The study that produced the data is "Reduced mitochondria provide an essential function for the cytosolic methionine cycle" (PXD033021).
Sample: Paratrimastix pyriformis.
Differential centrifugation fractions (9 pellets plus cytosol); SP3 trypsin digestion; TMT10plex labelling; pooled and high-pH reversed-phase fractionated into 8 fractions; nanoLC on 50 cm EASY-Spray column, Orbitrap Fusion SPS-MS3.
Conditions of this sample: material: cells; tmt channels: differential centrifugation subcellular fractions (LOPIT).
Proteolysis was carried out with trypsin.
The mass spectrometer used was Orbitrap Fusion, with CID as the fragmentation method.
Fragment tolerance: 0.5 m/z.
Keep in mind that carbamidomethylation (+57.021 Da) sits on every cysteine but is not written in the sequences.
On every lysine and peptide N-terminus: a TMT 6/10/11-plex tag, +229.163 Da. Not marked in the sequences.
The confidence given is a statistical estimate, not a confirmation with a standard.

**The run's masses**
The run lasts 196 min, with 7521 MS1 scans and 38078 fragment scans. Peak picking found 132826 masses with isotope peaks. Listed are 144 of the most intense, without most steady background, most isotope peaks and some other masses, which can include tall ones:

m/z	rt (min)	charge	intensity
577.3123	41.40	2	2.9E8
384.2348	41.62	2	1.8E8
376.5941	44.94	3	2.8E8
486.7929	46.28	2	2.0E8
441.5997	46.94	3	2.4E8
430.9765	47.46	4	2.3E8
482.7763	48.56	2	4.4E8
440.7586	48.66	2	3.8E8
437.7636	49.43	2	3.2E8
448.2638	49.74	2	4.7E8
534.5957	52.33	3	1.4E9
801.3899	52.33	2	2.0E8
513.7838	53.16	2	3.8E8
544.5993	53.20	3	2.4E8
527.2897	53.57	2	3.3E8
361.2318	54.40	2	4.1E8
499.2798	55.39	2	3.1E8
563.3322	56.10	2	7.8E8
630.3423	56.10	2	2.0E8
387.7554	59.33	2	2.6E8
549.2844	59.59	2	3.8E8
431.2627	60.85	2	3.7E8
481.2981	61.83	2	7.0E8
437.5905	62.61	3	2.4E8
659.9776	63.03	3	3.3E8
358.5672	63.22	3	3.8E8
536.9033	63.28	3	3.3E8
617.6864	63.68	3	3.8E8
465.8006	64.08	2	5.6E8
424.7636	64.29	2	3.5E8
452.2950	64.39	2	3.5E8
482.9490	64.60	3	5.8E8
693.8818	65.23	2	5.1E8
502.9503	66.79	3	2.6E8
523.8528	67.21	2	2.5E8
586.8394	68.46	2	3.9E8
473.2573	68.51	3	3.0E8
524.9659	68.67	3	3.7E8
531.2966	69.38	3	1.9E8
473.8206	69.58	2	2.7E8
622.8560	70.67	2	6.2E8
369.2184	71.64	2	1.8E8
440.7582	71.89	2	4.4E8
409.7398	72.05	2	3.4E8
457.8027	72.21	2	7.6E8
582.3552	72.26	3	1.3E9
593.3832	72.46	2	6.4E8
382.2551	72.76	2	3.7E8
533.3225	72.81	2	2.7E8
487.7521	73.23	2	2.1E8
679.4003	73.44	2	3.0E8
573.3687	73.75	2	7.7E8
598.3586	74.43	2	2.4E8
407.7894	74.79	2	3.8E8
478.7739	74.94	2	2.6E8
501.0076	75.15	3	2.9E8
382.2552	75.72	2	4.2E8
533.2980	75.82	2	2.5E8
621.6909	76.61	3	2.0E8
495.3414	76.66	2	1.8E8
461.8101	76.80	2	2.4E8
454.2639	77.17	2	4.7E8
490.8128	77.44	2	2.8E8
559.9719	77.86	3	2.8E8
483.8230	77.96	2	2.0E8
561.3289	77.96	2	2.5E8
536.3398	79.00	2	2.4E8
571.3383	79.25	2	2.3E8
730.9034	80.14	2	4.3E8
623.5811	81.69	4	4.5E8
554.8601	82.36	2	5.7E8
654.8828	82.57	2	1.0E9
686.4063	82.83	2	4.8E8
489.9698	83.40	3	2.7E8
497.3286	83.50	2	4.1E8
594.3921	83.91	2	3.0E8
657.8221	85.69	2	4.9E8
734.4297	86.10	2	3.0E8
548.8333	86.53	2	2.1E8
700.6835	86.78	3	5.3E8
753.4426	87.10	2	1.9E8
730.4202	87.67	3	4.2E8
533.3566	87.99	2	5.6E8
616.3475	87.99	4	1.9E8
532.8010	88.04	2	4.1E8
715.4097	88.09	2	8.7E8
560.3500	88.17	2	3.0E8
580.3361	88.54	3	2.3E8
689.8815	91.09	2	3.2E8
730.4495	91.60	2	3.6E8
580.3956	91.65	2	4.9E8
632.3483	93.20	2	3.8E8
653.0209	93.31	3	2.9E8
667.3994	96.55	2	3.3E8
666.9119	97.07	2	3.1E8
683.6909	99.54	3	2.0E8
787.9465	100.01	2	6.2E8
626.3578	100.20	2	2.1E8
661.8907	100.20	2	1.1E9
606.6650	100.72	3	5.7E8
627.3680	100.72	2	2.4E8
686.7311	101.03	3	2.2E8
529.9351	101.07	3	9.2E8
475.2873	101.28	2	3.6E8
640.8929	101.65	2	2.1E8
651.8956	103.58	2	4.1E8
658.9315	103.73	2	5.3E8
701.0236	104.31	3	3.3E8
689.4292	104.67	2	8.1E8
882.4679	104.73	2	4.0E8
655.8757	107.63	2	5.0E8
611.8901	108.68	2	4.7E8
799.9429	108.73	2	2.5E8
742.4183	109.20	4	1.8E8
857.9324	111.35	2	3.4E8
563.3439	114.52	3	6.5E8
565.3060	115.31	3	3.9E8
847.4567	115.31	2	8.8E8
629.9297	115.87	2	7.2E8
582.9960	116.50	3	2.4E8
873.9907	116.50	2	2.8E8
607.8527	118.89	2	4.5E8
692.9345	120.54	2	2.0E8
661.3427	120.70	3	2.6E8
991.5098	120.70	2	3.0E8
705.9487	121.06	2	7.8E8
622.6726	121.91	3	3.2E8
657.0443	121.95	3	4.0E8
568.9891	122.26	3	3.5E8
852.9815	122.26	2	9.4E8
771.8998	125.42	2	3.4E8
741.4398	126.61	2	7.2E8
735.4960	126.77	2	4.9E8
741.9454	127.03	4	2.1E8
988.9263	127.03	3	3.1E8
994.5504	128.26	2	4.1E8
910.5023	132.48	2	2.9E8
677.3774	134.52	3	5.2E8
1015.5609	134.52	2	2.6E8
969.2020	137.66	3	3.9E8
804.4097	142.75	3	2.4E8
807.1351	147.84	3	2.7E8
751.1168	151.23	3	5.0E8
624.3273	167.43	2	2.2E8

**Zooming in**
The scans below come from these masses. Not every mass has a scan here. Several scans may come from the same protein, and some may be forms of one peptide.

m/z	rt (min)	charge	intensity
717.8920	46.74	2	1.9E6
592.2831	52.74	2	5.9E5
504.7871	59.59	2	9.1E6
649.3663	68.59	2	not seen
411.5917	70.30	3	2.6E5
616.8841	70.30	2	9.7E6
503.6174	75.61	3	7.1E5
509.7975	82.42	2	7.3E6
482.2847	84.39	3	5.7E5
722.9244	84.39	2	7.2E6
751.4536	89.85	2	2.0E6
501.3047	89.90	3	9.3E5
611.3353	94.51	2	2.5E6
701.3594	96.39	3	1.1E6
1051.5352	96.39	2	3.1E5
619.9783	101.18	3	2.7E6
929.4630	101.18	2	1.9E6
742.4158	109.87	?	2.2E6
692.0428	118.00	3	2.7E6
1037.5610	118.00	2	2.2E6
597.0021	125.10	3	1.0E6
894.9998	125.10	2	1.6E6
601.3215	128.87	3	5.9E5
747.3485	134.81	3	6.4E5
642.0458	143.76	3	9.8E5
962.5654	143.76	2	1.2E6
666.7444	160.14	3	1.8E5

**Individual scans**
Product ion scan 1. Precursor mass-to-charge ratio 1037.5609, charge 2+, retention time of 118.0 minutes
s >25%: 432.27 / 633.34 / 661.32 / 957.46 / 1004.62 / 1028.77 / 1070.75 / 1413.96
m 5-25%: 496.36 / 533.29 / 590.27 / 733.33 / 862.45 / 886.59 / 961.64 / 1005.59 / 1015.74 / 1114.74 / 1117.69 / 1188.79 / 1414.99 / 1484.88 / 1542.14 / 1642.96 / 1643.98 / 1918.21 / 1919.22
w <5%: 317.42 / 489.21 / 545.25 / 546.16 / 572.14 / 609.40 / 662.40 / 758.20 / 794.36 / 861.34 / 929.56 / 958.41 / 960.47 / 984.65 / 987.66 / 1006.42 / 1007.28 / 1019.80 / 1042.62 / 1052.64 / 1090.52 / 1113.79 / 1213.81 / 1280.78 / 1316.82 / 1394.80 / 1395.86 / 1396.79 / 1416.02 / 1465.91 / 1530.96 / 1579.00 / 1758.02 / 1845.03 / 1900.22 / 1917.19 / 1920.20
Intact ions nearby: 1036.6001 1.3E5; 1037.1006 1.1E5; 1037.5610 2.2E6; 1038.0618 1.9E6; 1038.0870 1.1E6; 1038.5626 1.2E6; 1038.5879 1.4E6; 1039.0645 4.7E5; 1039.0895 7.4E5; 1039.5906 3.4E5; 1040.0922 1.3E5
Matched peaks:
y4 496.36
y5 +L 609.40
y7 +NA 794.36
y9 +PL 1004.62
y10 +L 1117.69
y11 +A 1188.79
y12 +Q 1316.82
y13 +P 1413.96
y14 +A 1484.88
y15 +G 1542.14
y16 +T 1642.96
y17 +D 1758.02
b1 +S 317.42
b2 +D 432.27
b3 +T 533.29
b4 +G 590.27
b5 +A 661.32
b7 +PQ 886.59
b8 +A 957.46
b9 +L 1070.75
b11 +PL 1280.78
b12 +N 1394.80
b13 +A 1465.91
b14 +L 1579.00
b17 +SYA 1900.22
y9-NH3 987.66
y13-NH3 1396.79
b9-H2O 1052.64
a5 633.34
a8 929.56
a9 1042.62
precursor-H2O 2+ 1028.77
b8 13C 958.41
y9 13C 1005.59
y13 13C 1414.99
y16 13C 1643.98
ID: SDTGAPQALPLNALSYAR
ID confidence: 0.99
Competing matches: -

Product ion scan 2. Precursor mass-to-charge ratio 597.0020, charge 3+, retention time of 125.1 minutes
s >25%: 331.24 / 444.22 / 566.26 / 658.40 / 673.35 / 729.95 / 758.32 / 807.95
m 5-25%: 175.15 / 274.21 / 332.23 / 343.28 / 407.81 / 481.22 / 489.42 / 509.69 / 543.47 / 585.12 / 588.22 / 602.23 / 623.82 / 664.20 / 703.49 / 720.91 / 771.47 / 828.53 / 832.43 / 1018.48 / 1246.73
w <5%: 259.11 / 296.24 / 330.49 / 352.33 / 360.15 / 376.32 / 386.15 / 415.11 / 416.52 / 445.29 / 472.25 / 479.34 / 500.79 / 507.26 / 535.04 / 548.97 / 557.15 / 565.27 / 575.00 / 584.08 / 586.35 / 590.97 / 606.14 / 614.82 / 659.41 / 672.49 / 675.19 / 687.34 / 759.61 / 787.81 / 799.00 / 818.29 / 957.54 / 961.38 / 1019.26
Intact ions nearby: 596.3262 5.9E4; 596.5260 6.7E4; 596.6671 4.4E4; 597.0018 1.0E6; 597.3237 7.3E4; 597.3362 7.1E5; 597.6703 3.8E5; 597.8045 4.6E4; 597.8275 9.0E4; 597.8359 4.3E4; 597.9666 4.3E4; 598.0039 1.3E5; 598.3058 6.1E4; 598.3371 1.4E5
Matched peaks:
y1 +R 175.15
y2 +V 274.21
y4 +LG 444.22
y5 +V 543.47
y6 +D 658.40
y7 +L 771.47
y8 +G 828.53
y9 +E 957.54
y9 2+ 479.34
b3 +TGT 489.42
b5 +LT 703.49
b6 +E 832.43
b7 2+ +E 481.22
b8 +G 1018.48
b8 2+ 509.69
b9 2+ +L 566.26
b10 +D 1246.73
b10 2+ 623.82
b11 2+ +V 673.35
b13 2+ +LG 758.32
b14 2+ +V 807.95
b8-H2O 2+ 500.79
b10-H2O 2+ 614.82
b14-H2O 2+ 799.00
y3 or b1 331.24
y14 2+ or b12 2+ 729.95
y4 13C 445.29
y6 13C 659.41
ID: TGTLTEEGLDVLGVR
ID confidence: 0.99
Competing matches: -

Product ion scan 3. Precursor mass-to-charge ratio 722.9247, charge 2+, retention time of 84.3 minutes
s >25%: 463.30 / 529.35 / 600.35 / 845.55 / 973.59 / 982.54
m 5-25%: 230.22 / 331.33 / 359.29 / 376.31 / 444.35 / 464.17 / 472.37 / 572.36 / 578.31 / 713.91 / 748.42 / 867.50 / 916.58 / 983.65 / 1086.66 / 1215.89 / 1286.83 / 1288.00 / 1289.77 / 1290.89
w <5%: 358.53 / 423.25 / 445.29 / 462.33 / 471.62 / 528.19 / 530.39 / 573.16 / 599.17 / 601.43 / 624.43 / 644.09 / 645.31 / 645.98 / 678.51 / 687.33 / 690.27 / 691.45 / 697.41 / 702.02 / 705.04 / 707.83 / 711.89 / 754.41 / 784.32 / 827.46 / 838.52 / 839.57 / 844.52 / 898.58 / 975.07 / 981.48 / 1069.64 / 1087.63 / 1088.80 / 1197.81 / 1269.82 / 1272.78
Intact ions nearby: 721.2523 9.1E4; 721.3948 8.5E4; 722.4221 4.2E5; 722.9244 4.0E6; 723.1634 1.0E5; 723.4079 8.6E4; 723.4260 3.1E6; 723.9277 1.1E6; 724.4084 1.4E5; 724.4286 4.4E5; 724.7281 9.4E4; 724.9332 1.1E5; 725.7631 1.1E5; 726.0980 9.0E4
Matched peaks:
y1 +K 376.31
y2 +S 463.30
y3 +D 578.31
y4 +I 691.45
y5 +G 748.42
y6 +P 845.55
y6 2+ 423.25
y7 +A 916.58
y8 +G 973.59
y9 +L 1086.66
b1 +E 359.29
b2 +L 472.37
b3 +G 529.35
b4 +A 600.35
b5 +P 697.41
b6 +G 754.41
b7 +I 867.50
b8 +D 982.54
y6-H2O 827.46
a1 331.33
a2 444.35
a4 572.36
a7 839.57
precursor-H2O 2+ 713.91
y2 13C 464.17
b3 13C 530.39
b4 13C 601.43
b8 13C 983.65
y9 13C 1087.63
ID: ELGAPGIDSK
ID confidence: 0.99
Competing matches: -

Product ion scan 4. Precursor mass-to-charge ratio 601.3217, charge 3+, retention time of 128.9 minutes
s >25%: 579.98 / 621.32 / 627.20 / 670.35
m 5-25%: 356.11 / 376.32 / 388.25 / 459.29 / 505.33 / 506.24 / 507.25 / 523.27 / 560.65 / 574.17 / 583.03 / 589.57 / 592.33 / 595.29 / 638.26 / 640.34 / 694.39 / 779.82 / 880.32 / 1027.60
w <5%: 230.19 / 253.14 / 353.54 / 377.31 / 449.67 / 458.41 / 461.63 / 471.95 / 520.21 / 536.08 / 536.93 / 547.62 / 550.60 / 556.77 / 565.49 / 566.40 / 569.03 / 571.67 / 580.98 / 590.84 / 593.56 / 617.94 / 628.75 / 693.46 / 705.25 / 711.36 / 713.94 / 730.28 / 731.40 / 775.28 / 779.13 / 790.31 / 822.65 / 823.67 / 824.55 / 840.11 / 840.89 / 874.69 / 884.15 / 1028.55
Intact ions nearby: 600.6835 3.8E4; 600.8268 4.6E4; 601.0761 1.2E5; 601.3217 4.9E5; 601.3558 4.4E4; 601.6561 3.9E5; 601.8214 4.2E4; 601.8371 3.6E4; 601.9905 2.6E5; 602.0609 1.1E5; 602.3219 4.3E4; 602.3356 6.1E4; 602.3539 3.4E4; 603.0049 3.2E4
Matched peaks:
y1 +K 376.32
y2 +M(ox) 523.27
y3 +D 638.26
y4 +H 775.28
y4 2+ 388.25
y5 2+ +F 461.63
y9 2+ 730.28
b4 694.39
b5 +W 880.32
b6 +F 1027.60
b7 2+ +H 583.03
b8 2+ +D 640.34
b9 2+ +M(ox) 713.94
y3-NH3 621.32
y2-H2O or b6-H2O 2+ 505.33
y1 13C 377.31
b6 13C 1028.55
ID: IFGFWFHDM(ox)K
ID confidence: 0.99
Competing matches: -

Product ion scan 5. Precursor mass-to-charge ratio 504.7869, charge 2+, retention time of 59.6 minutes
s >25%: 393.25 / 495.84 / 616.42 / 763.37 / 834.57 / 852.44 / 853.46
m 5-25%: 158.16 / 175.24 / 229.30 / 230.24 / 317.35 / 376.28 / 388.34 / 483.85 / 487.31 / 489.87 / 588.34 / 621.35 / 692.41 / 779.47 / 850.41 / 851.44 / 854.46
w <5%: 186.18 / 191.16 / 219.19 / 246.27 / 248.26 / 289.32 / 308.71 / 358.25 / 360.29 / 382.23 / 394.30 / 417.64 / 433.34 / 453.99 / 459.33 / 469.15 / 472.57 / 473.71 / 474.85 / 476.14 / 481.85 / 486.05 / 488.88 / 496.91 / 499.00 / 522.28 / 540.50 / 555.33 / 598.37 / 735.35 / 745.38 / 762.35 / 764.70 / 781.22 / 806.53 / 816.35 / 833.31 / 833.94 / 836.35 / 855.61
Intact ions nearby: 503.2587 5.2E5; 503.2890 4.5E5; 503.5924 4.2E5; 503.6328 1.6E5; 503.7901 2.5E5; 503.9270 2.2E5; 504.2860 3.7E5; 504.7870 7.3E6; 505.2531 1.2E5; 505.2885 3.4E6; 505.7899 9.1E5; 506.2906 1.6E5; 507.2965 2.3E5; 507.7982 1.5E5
Matched peaks:
y1 +R 175.24
y2 +A 246.27
y3 +F 393.25
y4 +E 522.28
y5 +V 621.35
y6 +A 692.41
b1 +S 317.35
b2 +A 388.34
b3 +V 487.31
b4 +E 616.42
b5 +F 763.37
b6 +A 834.57
y1-NH3 158.16
y3-NH3 376.28
a1 289.32
a2 360.29
a3 459.33
a4 588.34
a6 806.53
precursor-H2O 2+ 495.84
y3 13C 394.30
ID: SAVEFAR
ID confidence: 0.99
Competing matches: -

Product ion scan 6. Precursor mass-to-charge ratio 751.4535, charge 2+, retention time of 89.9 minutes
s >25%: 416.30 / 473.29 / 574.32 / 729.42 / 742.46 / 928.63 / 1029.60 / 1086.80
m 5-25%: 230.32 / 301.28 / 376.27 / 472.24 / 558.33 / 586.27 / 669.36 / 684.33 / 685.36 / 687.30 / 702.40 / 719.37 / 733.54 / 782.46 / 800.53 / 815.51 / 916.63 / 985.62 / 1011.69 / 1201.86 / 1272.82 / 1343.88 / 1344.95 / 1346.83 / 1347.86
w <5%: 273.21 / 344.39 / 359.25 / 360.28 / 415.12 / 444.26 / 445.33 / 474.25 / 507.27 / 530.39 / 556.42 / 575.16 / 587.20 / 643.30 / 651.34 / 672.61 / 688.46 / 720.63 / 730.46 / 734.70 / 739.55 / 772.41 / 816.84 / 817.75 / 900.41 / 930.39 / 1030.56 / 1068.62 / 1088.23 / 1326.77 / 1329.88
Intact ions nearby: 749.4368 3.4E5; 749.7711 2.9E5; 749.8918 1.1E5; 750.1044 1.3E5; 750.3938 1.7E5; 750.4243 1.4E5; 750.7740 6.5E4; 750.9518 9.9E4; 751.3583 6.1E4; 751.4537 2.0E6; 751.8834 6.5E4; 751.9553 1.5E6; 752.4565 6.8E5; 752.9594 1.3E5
Matched peaks:
y1 +K 376.27
y3 +TP 574.32
y4 +Q 702.40
y5 +L 815.51
y6 +T 916.63
y7 +L 1029.60
y8 +G 1086.80
y9 +D 1201.86
b1 +A 301.28
b2 +D 416.30
b4 +GL 586.27
b5 +T 687.30
b6 +L 800.53
b7 +Q 928.63
y1-NH3 359.25
y3-H2O 556.42
y4-H2O 684.33
y4-NH3 685.36
y8-H2O 1068.62
b5-H2O 669.36
b6-H2O 782.46
a1 273.21
a4 558.33
a6 772.41
y2 or b3 473.29
b8-H2O or y7-H2O 1011.69
precursor-H2O 2+ 742.46
y3 13C 575.16
b4 13C 587.20
b5 13C 688.46
y7 13C 1030.56
ID: ADGLTLQTPK
ID confidence: 0.99
Competing matches: -

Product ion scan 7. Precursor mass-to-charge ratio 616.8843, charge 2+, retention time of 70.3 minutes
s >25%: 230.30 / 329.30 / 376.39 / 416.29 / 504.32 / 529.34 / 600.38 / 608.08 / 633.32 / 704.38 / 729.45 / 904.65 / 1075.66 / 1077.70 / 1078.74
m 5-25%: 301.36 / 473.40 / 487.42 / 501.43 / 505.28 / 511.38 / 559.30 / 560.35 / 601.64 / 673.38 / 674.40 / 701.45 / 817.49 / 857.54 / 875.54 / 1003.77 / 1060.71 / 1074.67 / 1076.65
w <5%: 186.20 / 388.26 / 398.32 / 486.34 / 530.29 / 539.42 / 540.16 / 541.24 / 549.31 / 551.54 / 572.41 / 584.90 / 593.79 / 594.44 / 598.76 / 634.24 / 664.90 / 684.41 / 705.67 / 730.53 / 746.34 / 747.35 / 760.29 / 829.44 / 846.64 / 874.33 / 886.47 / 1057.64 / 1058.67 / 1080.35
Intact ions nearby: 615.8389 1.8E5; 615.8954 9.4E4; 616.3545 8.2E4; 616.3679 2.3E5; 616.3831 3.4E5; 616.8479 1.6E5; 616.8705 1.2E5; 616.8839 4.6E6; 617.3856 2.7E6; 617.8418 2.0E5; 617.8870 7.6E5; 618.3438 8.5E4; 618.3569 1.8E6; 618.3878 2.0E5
Matched peaks:
y1 +K 376.39
y2 +Q 504.32
y3 +E 633.32
y4 +A 704.38
y5 +L 817.49
y6 +S 904.65
b1 +V 329.30
b2 +S 416.29
b3 +L 529.34
b4 +A 600.38
b5 +E 729.45
b6 +Q 857.54
y2-H2O 486.34
y6-H2O 886.47
b2-H2O 398.32
b3-H2O 511.38
a1 301.36
a2 388.26
a3 501.43
a4 572.41
a5 701.45
precursor-H2O 2+ 608.08
y2 13C 505.28
b3 13C 530.29
y3 13C 634.24
b5 13C 730.53
ID: VSLAEQK
ID confidence: 0.99
Competing matches: -

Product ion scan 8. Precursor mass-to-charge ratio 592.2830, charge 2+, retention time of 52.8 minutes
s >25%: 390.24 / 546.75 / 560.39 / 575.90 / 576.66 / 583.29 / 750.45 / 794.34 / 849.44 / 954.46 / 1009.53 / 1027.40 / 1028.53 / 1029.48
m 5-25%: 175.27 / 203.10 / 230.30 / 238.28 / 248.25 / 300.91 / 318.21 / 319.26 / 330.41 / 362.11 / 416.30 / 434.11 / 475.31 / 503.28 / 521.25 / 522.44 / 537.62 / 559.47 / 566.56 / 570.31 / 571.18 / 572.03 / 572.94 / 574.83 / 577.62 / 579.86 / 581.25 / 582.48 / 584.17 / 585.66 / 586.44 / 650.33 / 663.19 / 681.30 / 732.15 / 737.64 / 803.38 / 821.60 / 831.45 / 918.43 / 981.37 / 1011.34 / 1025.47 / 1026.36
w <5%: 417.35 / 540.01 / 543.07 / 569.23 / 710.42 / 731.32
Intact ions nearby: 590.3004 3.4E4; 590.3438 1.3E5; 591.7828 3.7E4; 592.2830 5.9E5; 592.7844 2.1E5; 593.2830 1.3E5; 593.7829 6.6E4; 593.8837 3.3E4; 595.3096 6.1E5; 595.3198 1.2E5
Matched peaks:
y1 +R 175.27
y3 +VC 434.11
y4 +S 521.25
y5 +C 681.30
y6 +L 794.34
b1 +C 390.24
b2 +L 503.28
b4 +CS 750.45
b5 +V 849.44
b6 +C 1009.53
y2-NH3 318.21
y3-H2O 416.30
b5-H2O 831.45
a1 362.11
a2 475.31
b3 or y5-H2O 663.19
precursor-H2O 2+ 583.29
ID: CLCSVCR
ID confidence: 0.99
Competing matches: -

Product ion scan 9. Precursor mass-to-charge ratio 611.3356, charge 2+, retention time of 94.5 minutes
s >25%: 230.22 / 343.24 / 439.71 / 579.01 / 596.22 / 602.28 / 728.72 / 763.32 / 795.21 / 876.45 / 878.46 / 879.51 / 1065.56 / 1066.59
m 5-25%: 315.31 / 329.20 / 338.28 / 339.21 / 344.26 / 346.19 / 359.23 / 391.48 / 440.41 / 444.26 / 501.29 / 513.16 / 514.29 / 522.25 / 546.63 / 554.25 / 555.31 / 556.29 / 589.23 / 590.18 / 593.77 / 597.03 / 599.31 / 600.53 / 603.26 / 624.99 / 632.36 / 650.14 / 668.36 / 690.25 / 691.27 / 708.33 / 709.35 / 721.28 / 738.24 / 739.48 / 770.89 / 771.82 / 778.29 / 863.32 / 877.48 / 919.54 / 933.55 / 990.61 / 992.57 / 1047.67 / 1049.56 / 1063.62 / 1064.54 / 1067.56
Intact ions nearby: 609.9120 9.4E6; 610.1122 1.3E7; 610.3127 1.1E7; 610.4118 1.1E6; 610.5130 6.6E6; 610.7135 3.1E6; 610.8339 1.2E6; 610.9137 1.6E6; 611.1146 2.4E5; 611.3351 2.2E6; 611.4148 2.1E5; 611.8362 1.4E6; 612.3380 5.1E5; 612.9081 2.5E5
Matched peaks:
y4 346.19
y5 2+ +I 230.22
y7 +MM 721.28
y8 +G 778.29
y9 +T 879.51
y9 2+ 440.41
b1 +L 343.24
b2 +T 444.26
b3 +G 501.29
b4 +M 632.36
b5 +M 763.32
b6 +I 876.45
b7 +G 933.55
b8 +G 990.61
b9 +G 1047.67
y4-NH3 329.20
a1 315.31
precursor-H2O 2+ 602.28
b6 13C 877.48
ID: LTGMMIGGGR
ID confidence: 0.99
Competing matches: -

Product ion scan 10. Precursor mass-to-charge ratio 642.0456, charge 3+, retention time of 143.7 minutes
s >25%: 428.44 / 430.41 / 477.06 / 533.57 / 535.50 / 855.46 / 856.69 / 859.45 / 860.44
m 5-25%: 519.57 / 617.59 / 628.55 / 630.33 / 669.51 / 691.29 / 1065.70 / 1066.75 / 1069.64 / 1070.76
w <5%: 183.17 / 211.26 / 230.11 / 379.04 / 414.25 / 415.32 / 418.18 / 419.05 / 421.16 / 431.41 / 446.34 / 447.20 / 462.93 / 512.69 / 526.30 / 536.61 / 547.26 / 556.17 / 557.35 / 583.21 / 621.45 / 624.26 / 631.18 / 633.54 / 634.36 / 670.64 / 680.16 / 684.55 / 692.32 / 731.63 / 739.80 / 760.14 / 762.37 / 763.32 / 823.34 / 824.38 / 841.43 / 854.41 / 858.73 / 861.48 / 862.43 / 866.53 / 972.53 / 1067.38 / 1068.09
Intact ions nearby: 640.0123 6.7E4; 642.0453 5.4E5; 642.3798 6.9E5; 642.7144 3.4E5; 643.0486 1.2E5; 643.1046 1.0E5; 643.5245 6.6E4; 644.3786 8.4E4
Matched peaks:
y4 446.34
y5 +T 547.26
y7 +GS 691.29
y8 +A 762.37
y9 +P 859.45
y9 2+ 430.41
y11 +PL 1069.64
y11 2+ 535.50
y12 2+ +W 628.55
b4 556.17
b5 +L 669.51
b6 +W 855.46
b7 2+ +P 477.06
b8 +L 1065.70
b8 2+ 533.57
b10 2+ +PA 617.59
y11-H2O 2+ 526.30
a2 414.25
b6 2+ or y4-H2O 428.44
b5 13C 670.64
y7 13C 692.32
y8 13C 763.32
y9 13C 860.44
b8 13C 1066.75
y11 13C 1070.76
ID: VLGGLWPLPAGSTGTIR
ID confidence: 0.99
Competing matches: -

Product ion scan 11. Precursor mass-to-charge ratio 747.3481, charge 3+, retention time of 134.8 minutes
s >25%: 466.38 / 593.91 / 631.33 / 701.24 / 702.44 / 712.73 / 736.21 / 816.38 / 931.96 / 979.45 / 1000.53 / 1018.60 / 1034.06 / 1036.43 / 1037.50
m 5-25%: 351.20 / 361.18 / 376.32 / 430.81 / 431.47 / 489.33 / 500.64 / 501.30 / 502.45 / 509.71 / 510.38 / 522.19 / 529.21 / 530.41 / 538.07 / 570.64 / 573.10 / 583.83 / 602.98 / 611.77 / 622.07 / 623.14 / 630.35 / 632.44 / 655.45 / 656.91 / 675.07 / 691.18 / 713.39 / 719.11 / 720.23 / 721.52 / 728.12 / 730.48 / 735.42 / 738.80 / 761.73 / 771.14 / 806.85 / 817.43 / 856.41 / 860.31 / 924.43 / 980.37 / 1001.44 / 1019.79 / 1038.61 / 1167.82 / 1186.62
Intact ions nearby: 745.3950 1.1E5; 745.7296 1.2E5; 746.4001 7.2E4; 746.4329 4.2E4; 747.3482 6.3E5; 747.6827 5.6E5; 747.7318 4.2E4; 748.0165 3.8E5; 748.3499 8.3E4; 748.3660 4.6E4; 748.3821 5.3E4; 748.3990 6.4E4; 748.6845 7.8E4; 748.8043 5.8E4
Matched peaks:
y5 701.24
y5 2+ 351.20
y6 +D 816.38
y7 +Y 979.45
y8 +G 1036.43
y9 2+ +W 611.77
y10 2+ +S 655.45
b6 2+ 466.38
b7 +S 1018.60
b9 2+ +WG 631.33
b10 2+ +Y 712.73
b7-H2O 1000.53
b8-H2O 1186.62
b8-H2O 2+ 593.91
y2 or b1 361.18
y3 or b2 489.33
b8 2+ or y9-H2O 2+ 602.98
y5 13C 702.44
y6 13C 817.43
y7 13C 980.37
b7 13C 1019.79
ID: MQEELASWGYDPDQWR
ID confidence: 0.99
Competing matches: -

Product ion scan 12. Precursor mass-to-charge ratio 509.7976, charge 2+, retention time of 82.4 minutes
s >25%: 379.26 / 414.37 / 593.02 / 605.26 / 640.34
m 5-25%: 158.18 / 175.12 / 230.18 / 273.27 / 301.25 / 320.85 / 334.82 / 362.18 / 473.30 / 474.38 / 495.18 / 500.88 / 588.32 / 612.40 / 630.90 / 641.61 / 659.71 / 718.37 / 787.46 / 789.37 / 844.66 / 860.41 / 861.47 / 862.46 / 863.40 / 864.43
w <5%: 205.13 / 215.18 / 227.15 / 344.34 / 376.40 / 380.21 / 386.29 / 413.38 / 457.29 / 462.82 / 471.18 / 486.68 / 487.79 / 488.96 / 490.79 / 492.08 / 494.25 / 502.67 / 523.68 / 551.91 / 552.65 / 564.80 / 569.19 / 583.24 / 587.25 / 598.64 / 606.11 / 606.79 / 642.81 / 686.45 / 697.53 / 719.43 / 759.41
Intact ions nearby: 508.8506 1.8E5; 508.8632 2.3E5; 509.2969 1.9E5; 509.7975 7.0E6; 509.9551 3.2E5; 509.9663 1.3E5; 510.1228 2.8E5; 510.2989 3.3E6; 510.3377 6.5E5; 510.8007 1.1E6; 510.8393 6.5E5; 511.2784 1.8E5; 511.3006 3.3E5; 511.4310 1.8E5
Matched peaks:
y1 +R 175.12
y3 +FG 379.26
y5 +PE 605.26
y6 +L 718.37
b1 +A 301.25
b2 +L 414.37
b4 +PE 640.34
b5 +F 787.46
y1-NH3 158.18
y2-NH3 215.18
y3-NH3 362.18
y5-H2O 587.25
y5-NH3 588.32
a1 273.27
a2 386.29
a4 612.40
precursor-H2O 2+ 500.88
y3 13C 380.21
y5 13C 606.11
y6 13C 719.43
ID: ALPEFGR
ID confidence: 0.80
Competing matches: -

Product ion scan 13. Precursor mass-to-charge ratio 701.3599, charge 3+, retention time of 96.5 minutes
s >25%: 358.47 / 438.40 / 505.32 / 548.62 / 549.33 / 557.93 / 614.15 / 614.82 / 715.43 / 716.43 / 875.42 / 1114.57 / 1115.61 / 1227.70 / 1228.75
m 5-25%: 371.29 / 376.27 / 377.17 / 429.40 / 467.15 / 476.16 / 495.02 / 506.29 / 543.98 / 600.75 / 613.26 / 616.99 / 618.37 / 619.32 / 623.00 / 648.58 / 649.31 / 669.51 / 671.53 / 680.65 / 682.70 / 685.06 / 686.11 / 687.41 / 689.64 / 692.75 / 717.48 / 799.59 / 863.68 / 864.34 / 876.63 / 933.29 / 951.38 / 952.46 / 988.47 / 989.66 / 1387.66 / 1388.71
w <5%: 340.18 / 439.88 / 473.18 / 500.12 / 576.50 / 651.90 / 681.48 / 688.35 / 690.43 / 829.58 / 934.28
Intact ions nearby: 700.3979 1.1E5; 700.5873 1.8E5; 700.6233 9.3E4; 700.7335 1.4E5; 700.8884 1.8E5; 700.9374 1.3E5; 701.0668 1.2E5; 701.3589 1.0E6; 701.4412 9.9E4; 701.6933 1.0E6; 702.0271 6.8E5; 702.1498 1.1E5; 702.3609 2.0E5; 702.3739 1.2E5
Matched peaks:
y1 +K 376.27
y2 +E 505.32
y3 +I 618.37
y4 +P 715.43
y4 2+ 358.47
y5 +C 875.42
y5 2+ 438.40
y6 +I 988.47
y6 2+ 495.02
y7 2+ +Y 576.50
b2 +DQ 473.18
b5 +YNN 864.34
b6 +S 951.38
b6 2+ 476.16
b7 +Y 1114.57
b7 2+ 557.93
b8 +I 1227.70
b8 2+ 614.15
b9 +C 1387.66
b11 2+ +PI 799.59
b6-H2O 2+ 467.15
y1 13C 377.17
y2 13C 506.29
y4 13C 716.43
b8 13C 1228.75
b9 13C 1388.71
ID: DQYNNSYICPIEK
ID confidence: 0.99
Competing matches: -

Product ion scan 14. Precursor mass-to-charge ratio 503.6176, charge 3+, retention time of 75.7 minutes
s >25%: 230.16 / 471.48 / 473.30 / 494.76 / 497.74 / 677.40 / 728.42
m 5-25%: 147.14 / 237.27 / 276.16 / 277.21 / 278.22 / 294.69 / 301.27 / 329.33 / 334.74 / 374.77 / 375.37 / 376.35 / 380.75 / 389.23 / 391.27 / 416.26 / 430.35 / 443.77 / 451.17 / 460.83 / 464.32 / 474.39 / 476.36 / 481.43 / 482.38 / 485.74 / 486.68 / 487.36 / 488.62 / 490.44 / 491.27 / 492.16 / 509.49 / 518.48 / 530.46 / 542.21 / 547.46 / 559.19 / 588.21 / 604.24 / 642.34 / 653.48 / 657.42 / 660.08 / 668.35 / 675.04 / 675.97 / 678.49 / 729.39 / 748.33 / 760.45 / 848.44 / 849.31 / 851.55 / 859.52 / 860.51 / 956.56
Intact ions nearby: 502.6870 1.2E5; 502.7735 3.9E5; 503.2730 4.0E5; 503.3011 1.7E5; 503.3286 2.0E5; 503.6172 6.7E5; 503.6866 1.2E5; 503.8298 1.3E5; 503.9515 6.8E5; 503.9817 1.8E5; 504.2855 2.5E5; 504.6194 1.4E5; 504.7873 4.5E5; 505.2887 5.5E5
Matched peaks:
y3 +LQR 416.26
y5 +DH 668.35
y5 2+ 334.74
y6 2+ +L 391.27
b1 +A 301.27
b3 +LQ 542.21
b5 +AD 728.42
b7 +LD 956.56
b8 2+ +H 547.46
precursor-H2O 3+ 497.74
b5 13C 729.39
ID: ALQADLDHLQR
ID confidence: 0.80
Competing matches: -

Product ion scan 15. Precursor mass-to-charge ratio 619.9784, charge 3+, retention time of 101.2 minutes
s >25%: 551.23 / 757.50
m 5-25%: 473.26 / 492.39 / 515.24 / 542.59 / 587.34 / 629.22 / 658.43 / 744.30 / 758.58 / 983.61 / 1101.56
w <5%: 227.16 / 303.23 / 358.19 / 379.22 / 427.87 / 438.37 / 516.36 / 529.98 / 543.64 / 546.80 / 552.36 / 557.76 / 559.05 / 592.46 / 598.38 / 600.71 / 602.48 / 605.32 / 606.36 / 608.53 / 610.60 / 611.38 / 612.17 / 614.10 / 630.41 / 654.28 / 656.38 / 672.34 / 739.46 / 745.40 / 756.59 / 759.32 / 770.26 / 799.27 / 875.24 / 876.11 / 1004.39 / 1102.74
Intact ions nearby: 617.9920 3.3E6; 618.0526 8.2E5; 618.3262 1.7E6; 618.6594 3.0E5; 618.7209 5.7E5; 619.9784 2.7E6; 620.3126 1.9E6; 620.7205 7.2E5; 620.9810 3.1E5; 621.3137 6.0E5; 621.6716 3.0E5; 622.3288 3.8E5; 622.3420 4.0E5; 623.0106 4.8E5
Matched peaks:
y2 +QR 303.23
y4 +PD 515.24
y5 +N 629.22
y6 +D 744.30
y7 2+ +M 438.37
y8 +E 1004.39
y9 +P 1101.56
y9 2+ 551.23
y10 2+ +V 600.71
b4 658.43
b5 +V 757.50
b7 +PE 983.61
b7 2+ 492.39
b8 2+ +M 557.76
b10 2+ +DN 672.34
y9-H2O 2+ or y9-NH3 2+ 542.59
precursor-H2O 3+ 614.10
y4 13C 516.36
y5 13C 630.41
y6 13C 745.40
b5 13C 758.58
y9 13C 1102.74
ID: VLSEVPEMDNPDQR
ID confidence: 0.99
Competing matches: -

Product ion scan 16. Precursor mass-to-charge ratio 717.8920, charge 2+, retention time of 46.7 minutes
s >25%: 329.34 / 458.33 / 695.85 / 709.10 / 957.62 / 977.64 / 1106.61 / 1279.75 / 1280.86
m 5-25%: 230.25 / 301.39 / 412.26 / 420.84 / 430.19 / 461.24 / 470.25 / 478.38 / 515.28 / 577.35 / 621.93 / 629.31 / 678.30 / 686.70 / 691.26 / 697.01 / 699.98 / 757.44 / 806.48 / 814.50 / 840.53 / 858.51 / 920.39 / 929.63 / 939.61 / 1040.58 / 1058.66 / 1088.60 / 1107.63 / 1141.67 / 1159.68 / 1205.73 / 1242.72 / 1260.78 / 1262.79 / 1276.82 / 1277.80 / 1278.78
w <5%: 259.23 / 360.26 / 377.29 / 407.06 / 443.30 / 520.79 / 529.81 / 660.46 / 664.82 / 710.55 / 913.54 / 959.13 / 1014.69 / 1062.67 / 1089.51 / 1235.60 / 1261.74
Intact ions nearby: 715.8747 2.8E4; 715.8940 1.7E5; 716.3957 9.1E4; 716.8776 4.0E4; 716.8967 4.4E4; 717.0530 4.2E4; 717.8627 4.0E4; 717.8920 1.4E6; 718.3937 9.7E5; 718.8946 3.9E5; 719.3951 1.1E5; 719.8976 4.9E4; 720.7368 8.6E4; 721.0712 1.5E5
Matched peaks:
y3 +TTR 377.29
y4 +T 478.38
y5 +V 577.35
y6 +T 678.30
y7 +Q 806.48
y8 +N 920.39
y9 +G 977.64
y10 +E 1106.61
b1 +V 329.34
b2 +E 458.33
b3 +G 515.28
b4 +N 629.31
b5 +Q 757.44
b6 +T 858.51
b7 +V 957.62
b8 +T 1058.66
b9 +T 1159.68
b10 +T 1260.78
y2-NH3 259.23
y3-NH3 360.26
y6-H2O 660.46
y10-H2O 1088.60
b6-H2O 840.53
b7-H2O 939.61
b8-H2O 1040.58
b9-H2O 1141.67
b10-H2O 1242.72
a1 301.39
a7 929.63
precursor-H2O 2+ 709.10
y10 13C 1107.63
b10 13C 1261.74
ID: VEGNQTVTTTR
ID confidence: 0.99
Competing matches: -

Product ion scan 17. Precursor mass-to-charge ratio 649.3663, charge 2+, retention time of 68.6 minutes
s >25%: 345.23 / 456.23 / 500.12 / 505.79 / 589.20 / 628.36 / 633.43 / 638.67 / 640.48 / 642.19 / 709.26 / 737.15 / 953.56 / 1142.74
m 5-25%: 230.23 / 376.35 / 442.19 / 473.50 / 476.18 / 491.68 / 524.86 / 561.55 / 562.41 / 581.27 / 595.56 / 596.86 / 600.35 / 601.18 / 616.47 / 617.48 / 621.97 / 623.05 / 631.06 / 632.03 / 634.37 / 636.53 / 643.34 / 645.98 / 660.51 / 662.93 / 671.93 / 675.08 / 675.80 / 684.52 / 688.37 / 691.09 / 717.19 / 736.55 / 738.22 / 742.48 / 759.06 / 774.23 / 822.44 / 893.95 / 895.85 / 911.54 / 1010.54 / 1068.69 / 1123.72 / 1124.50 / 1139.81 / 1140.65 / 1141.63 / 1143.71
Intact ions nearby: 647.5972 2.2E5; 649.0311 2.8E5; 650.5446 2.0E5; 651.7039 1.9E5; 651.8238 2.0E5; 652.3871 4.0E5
Matched peaks:
y5 581.27
y6 +G 638.67
y7 +A 709.26
y8 +L 822.44
y9 +M 953.56
b1 +D 345.23
b2 +M 476.18
b3 +L 589.20
b4 +A 660.51
b5 +G 717.19
b6 +G 774.23
b7 +H 911.54
b7 2+ 456.23
b8 +V 1010.54
b9 +L 1123.72
b4-H2O 642.19
a3 561.55
precursor-H2O 2+ 640.48
b4-H2O 13C 643.34
ID: DMLAGGHVLR
ID confidence: 0.99
Competing matches: -

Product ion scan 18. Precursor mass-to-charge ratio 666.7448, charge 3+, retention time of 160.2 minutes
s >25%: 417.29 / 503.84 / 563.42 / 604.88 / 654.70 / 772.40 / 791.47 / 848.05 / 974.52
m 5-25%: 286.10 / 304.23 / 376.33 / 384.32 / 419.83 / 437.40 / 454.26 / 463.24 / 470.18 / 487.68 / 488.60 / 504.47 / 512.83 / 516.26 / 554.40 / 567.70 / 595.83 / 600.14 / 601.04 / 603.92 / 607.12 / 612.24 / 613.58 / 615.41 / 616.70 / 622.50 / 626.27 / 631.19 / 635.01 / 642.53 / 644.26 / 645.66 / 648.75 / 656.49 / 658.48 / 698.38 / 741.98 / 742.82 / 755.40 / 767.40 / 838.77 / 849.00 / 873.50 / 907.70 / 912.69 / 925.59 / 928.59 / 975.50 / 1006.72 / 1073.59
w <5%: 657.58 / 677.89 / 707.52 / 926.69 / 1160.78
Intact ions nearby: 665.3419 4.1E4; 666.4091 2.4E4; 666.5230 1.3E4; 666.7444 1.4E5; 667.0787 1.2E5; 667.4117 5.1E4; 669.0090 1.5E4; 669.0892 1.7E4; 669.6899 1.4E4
Matched peaks:
y2 +ER 304.23
y3 +L 417.29
y4 +V 516.26
y5 +Q 644.26
y6 +Q 772.40
y7 +T 873.50
y7 2+ 437.40
y8 +T 974.52
y8 2+ 487.68
y9 +V 1073.59
y10 +S 1160.78
b4 654.70
b5 +I 767.40
b5 2+ 384.32
b6 +A 838.77
b7 +S 925.59
b8 2+ +V 512.83
b9 2+ +T 563.42
b11 2+ +TQ 677.89
b12 2+ +Q 741.98
b13 2+ +V 791.47
b14 2+ +L 848.05
b15 2+ +E 912.69
y2-H2O 286.10
y5-H2O 626.27
y6-NH3 755.40
b7-H2O 907.70
b8-H2O 1006.72
b8-H2O 2+ 503.84
b9-H2O 2+ 554.40
b10-H2O 2+ 604.88
b7 13C 926.69
y8 13C 975.50
ID: LVIVIASVTTQQVLER
ID confidence: 0.99
Competing matches: -

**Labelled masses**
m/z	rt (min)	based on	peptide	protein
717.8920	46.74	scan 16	VEGNQTVTTTR	Duf1000 Domain of Thioredoxin-Li 1 (A0ABQ8UNG1)
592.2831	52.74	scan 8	CLCSVCR	Duf1000 Domain of Thioredoxin-Li 1 (A0ABQ8UNG1)
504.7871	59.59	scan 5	SAVEFAR	Duf1000 Domain of Thioredoxin-Li 1 (A0ABQ8UNG1)
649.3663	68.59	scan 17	DMLAGGHVLR	Duf1000 Domain of Thioredoxin-Li 1 (A0ABQ8UNG1)
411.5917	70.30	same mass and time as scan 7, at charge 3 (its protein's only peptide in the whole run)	VSLAEQK	Transcription initiation factor TFIID subunit 15 (A0ABQ8ULV8) (rests on one peptide)
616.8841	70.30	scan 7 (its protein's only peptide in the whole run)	VSLAEQK	Transcription initiation factor TFIID subunit 15 (A0ABQ8ULV8) (rests on one peptide)
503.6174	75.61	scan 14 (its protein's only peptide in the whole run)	ALQADLDHLQR (uncertain)	Uncharacterized protein (A0ABQ8UEP6), if the peptide is right (rests on one peptide)
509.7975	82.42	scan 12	ALPEFGR (uncertain)	Duf1000 Domain of Thioredoxin-Li 1 (A0ABQ8UNG1), if the peptide is right
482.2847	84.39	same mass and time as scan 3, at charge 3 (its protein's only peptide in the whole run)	ELGAPGIDSK	Glycogen debranching enzyme (A0ABQ8UKS1) (rests on one peptide)
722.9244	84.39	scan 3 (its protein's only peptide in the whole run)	ELGAPGIDSK	Glycogen debranching enzyme (A0ABQ8UKS1) (rests on one peptide)
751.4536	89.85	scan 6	ADGLTLQTPK	ATP-binding cassette sub-family D member 3 (A0ABQ8UTL4)
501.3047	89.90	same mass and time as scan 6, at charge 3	ADGLTLQTPK	ATP-binding cassette sub-family D member 3 (A0ABQ8UTL4)
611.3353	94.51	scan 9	LTGMMIGGGR	Duf1000 Domain of Thioredoxin-Li 1 (A0ABQ8UNG1)
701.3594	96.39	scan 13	DQYNNSYICPIEK	Cation-transporting ATPase (A0ABQ8UPB3)
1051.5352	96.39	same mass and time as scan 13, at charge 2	DQYNNSYICPIEK	Cation-transporting ATPase (A0ABQ8UPB3)
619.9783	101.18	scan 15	VLSEVPEMDNPDQR	ATP-binding cassette sub-family D member 3 (A0ABQ8UTL4)
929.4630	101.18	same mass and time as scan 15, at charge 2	VLSEVPEMDNPDQR	ATP-binding cassette sub-family D member 3 (A0ABQ8UTL4)
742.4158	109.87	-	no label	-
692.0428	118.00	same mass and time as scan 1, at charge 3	SDTGAPQALPLNALSYAR	Duf1000 Domain of Thioredoxin-Li 1 (A0ABQ8UNG1)
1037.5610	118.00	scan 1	SDTGAPQALPLNALSYAR	Duf1000 Domain of Thioredoxin-Li 1 (A0ABQ8UNG1)
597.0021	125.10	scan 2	TGTLTEEGLDVLGVR	Cation-transporting ATPase (A0ABQ8UPB3)
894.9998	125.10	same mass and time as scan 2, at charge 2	TGTLTEEGLDVLGVR	Cation-transporting ATPase (A0ABQ8UPB3)
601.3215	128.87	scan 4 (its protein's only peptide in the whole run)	IFGFWFHDM(ox)K	mRNA-decapping enzyme 1B (A0ABQ8UTA5) (rests on one peptide)
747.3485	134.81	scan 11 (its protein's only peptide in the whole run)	MQEELASWGYDPDQWR	Membrane protein YdfJ (A0ABQ8UNB8) (rests on one peptide)
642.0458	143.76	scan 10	VLGGLWPLPAGSTGTIR	ATP-binding cassette sub-family D member 3 (A0ABQ8UTL4)
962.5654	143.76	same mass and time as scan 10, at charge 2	VLGGLWPLPAGSTGTIR	ATP-binding cassette sub-family D member 3 (A0ABQ8UTL4)
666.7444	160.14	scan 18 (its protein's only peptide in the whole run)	LVIVIASVTTQQVLER	Mitotic spindle checkpoint protein MAD2 (A0ABQ8UNT7) (rests on one peptide)

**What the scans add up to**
- Scans 1, 5, 8, 9, 16 and 17: 6 peptides of Duf1000 Domain of Thioredoxin-Li 1 (PAPYR_4076, A0ABQ8UNG1). These scans cover residues 480-486, 565-575, 719-725, 800-809, 828-837 and 873-890 of its 920 residues. Scan 12 may belong here too.
- Scans 2 and 13: 2 peptides of Cation-transporting ATPase (PAPYR_2461, A0ABQ8UPB3). These scans cover residues 145-157 and 540-554 of its 1042 residues.
- Scans 6, 10 and 15: 3 peptides of ATP-binding cassette sub-family D member 3 (PAPYR_2517, A0ABQ8UTL4). These scans cover residues 467-476, 508-524 and 933-946 of its 1030 residues.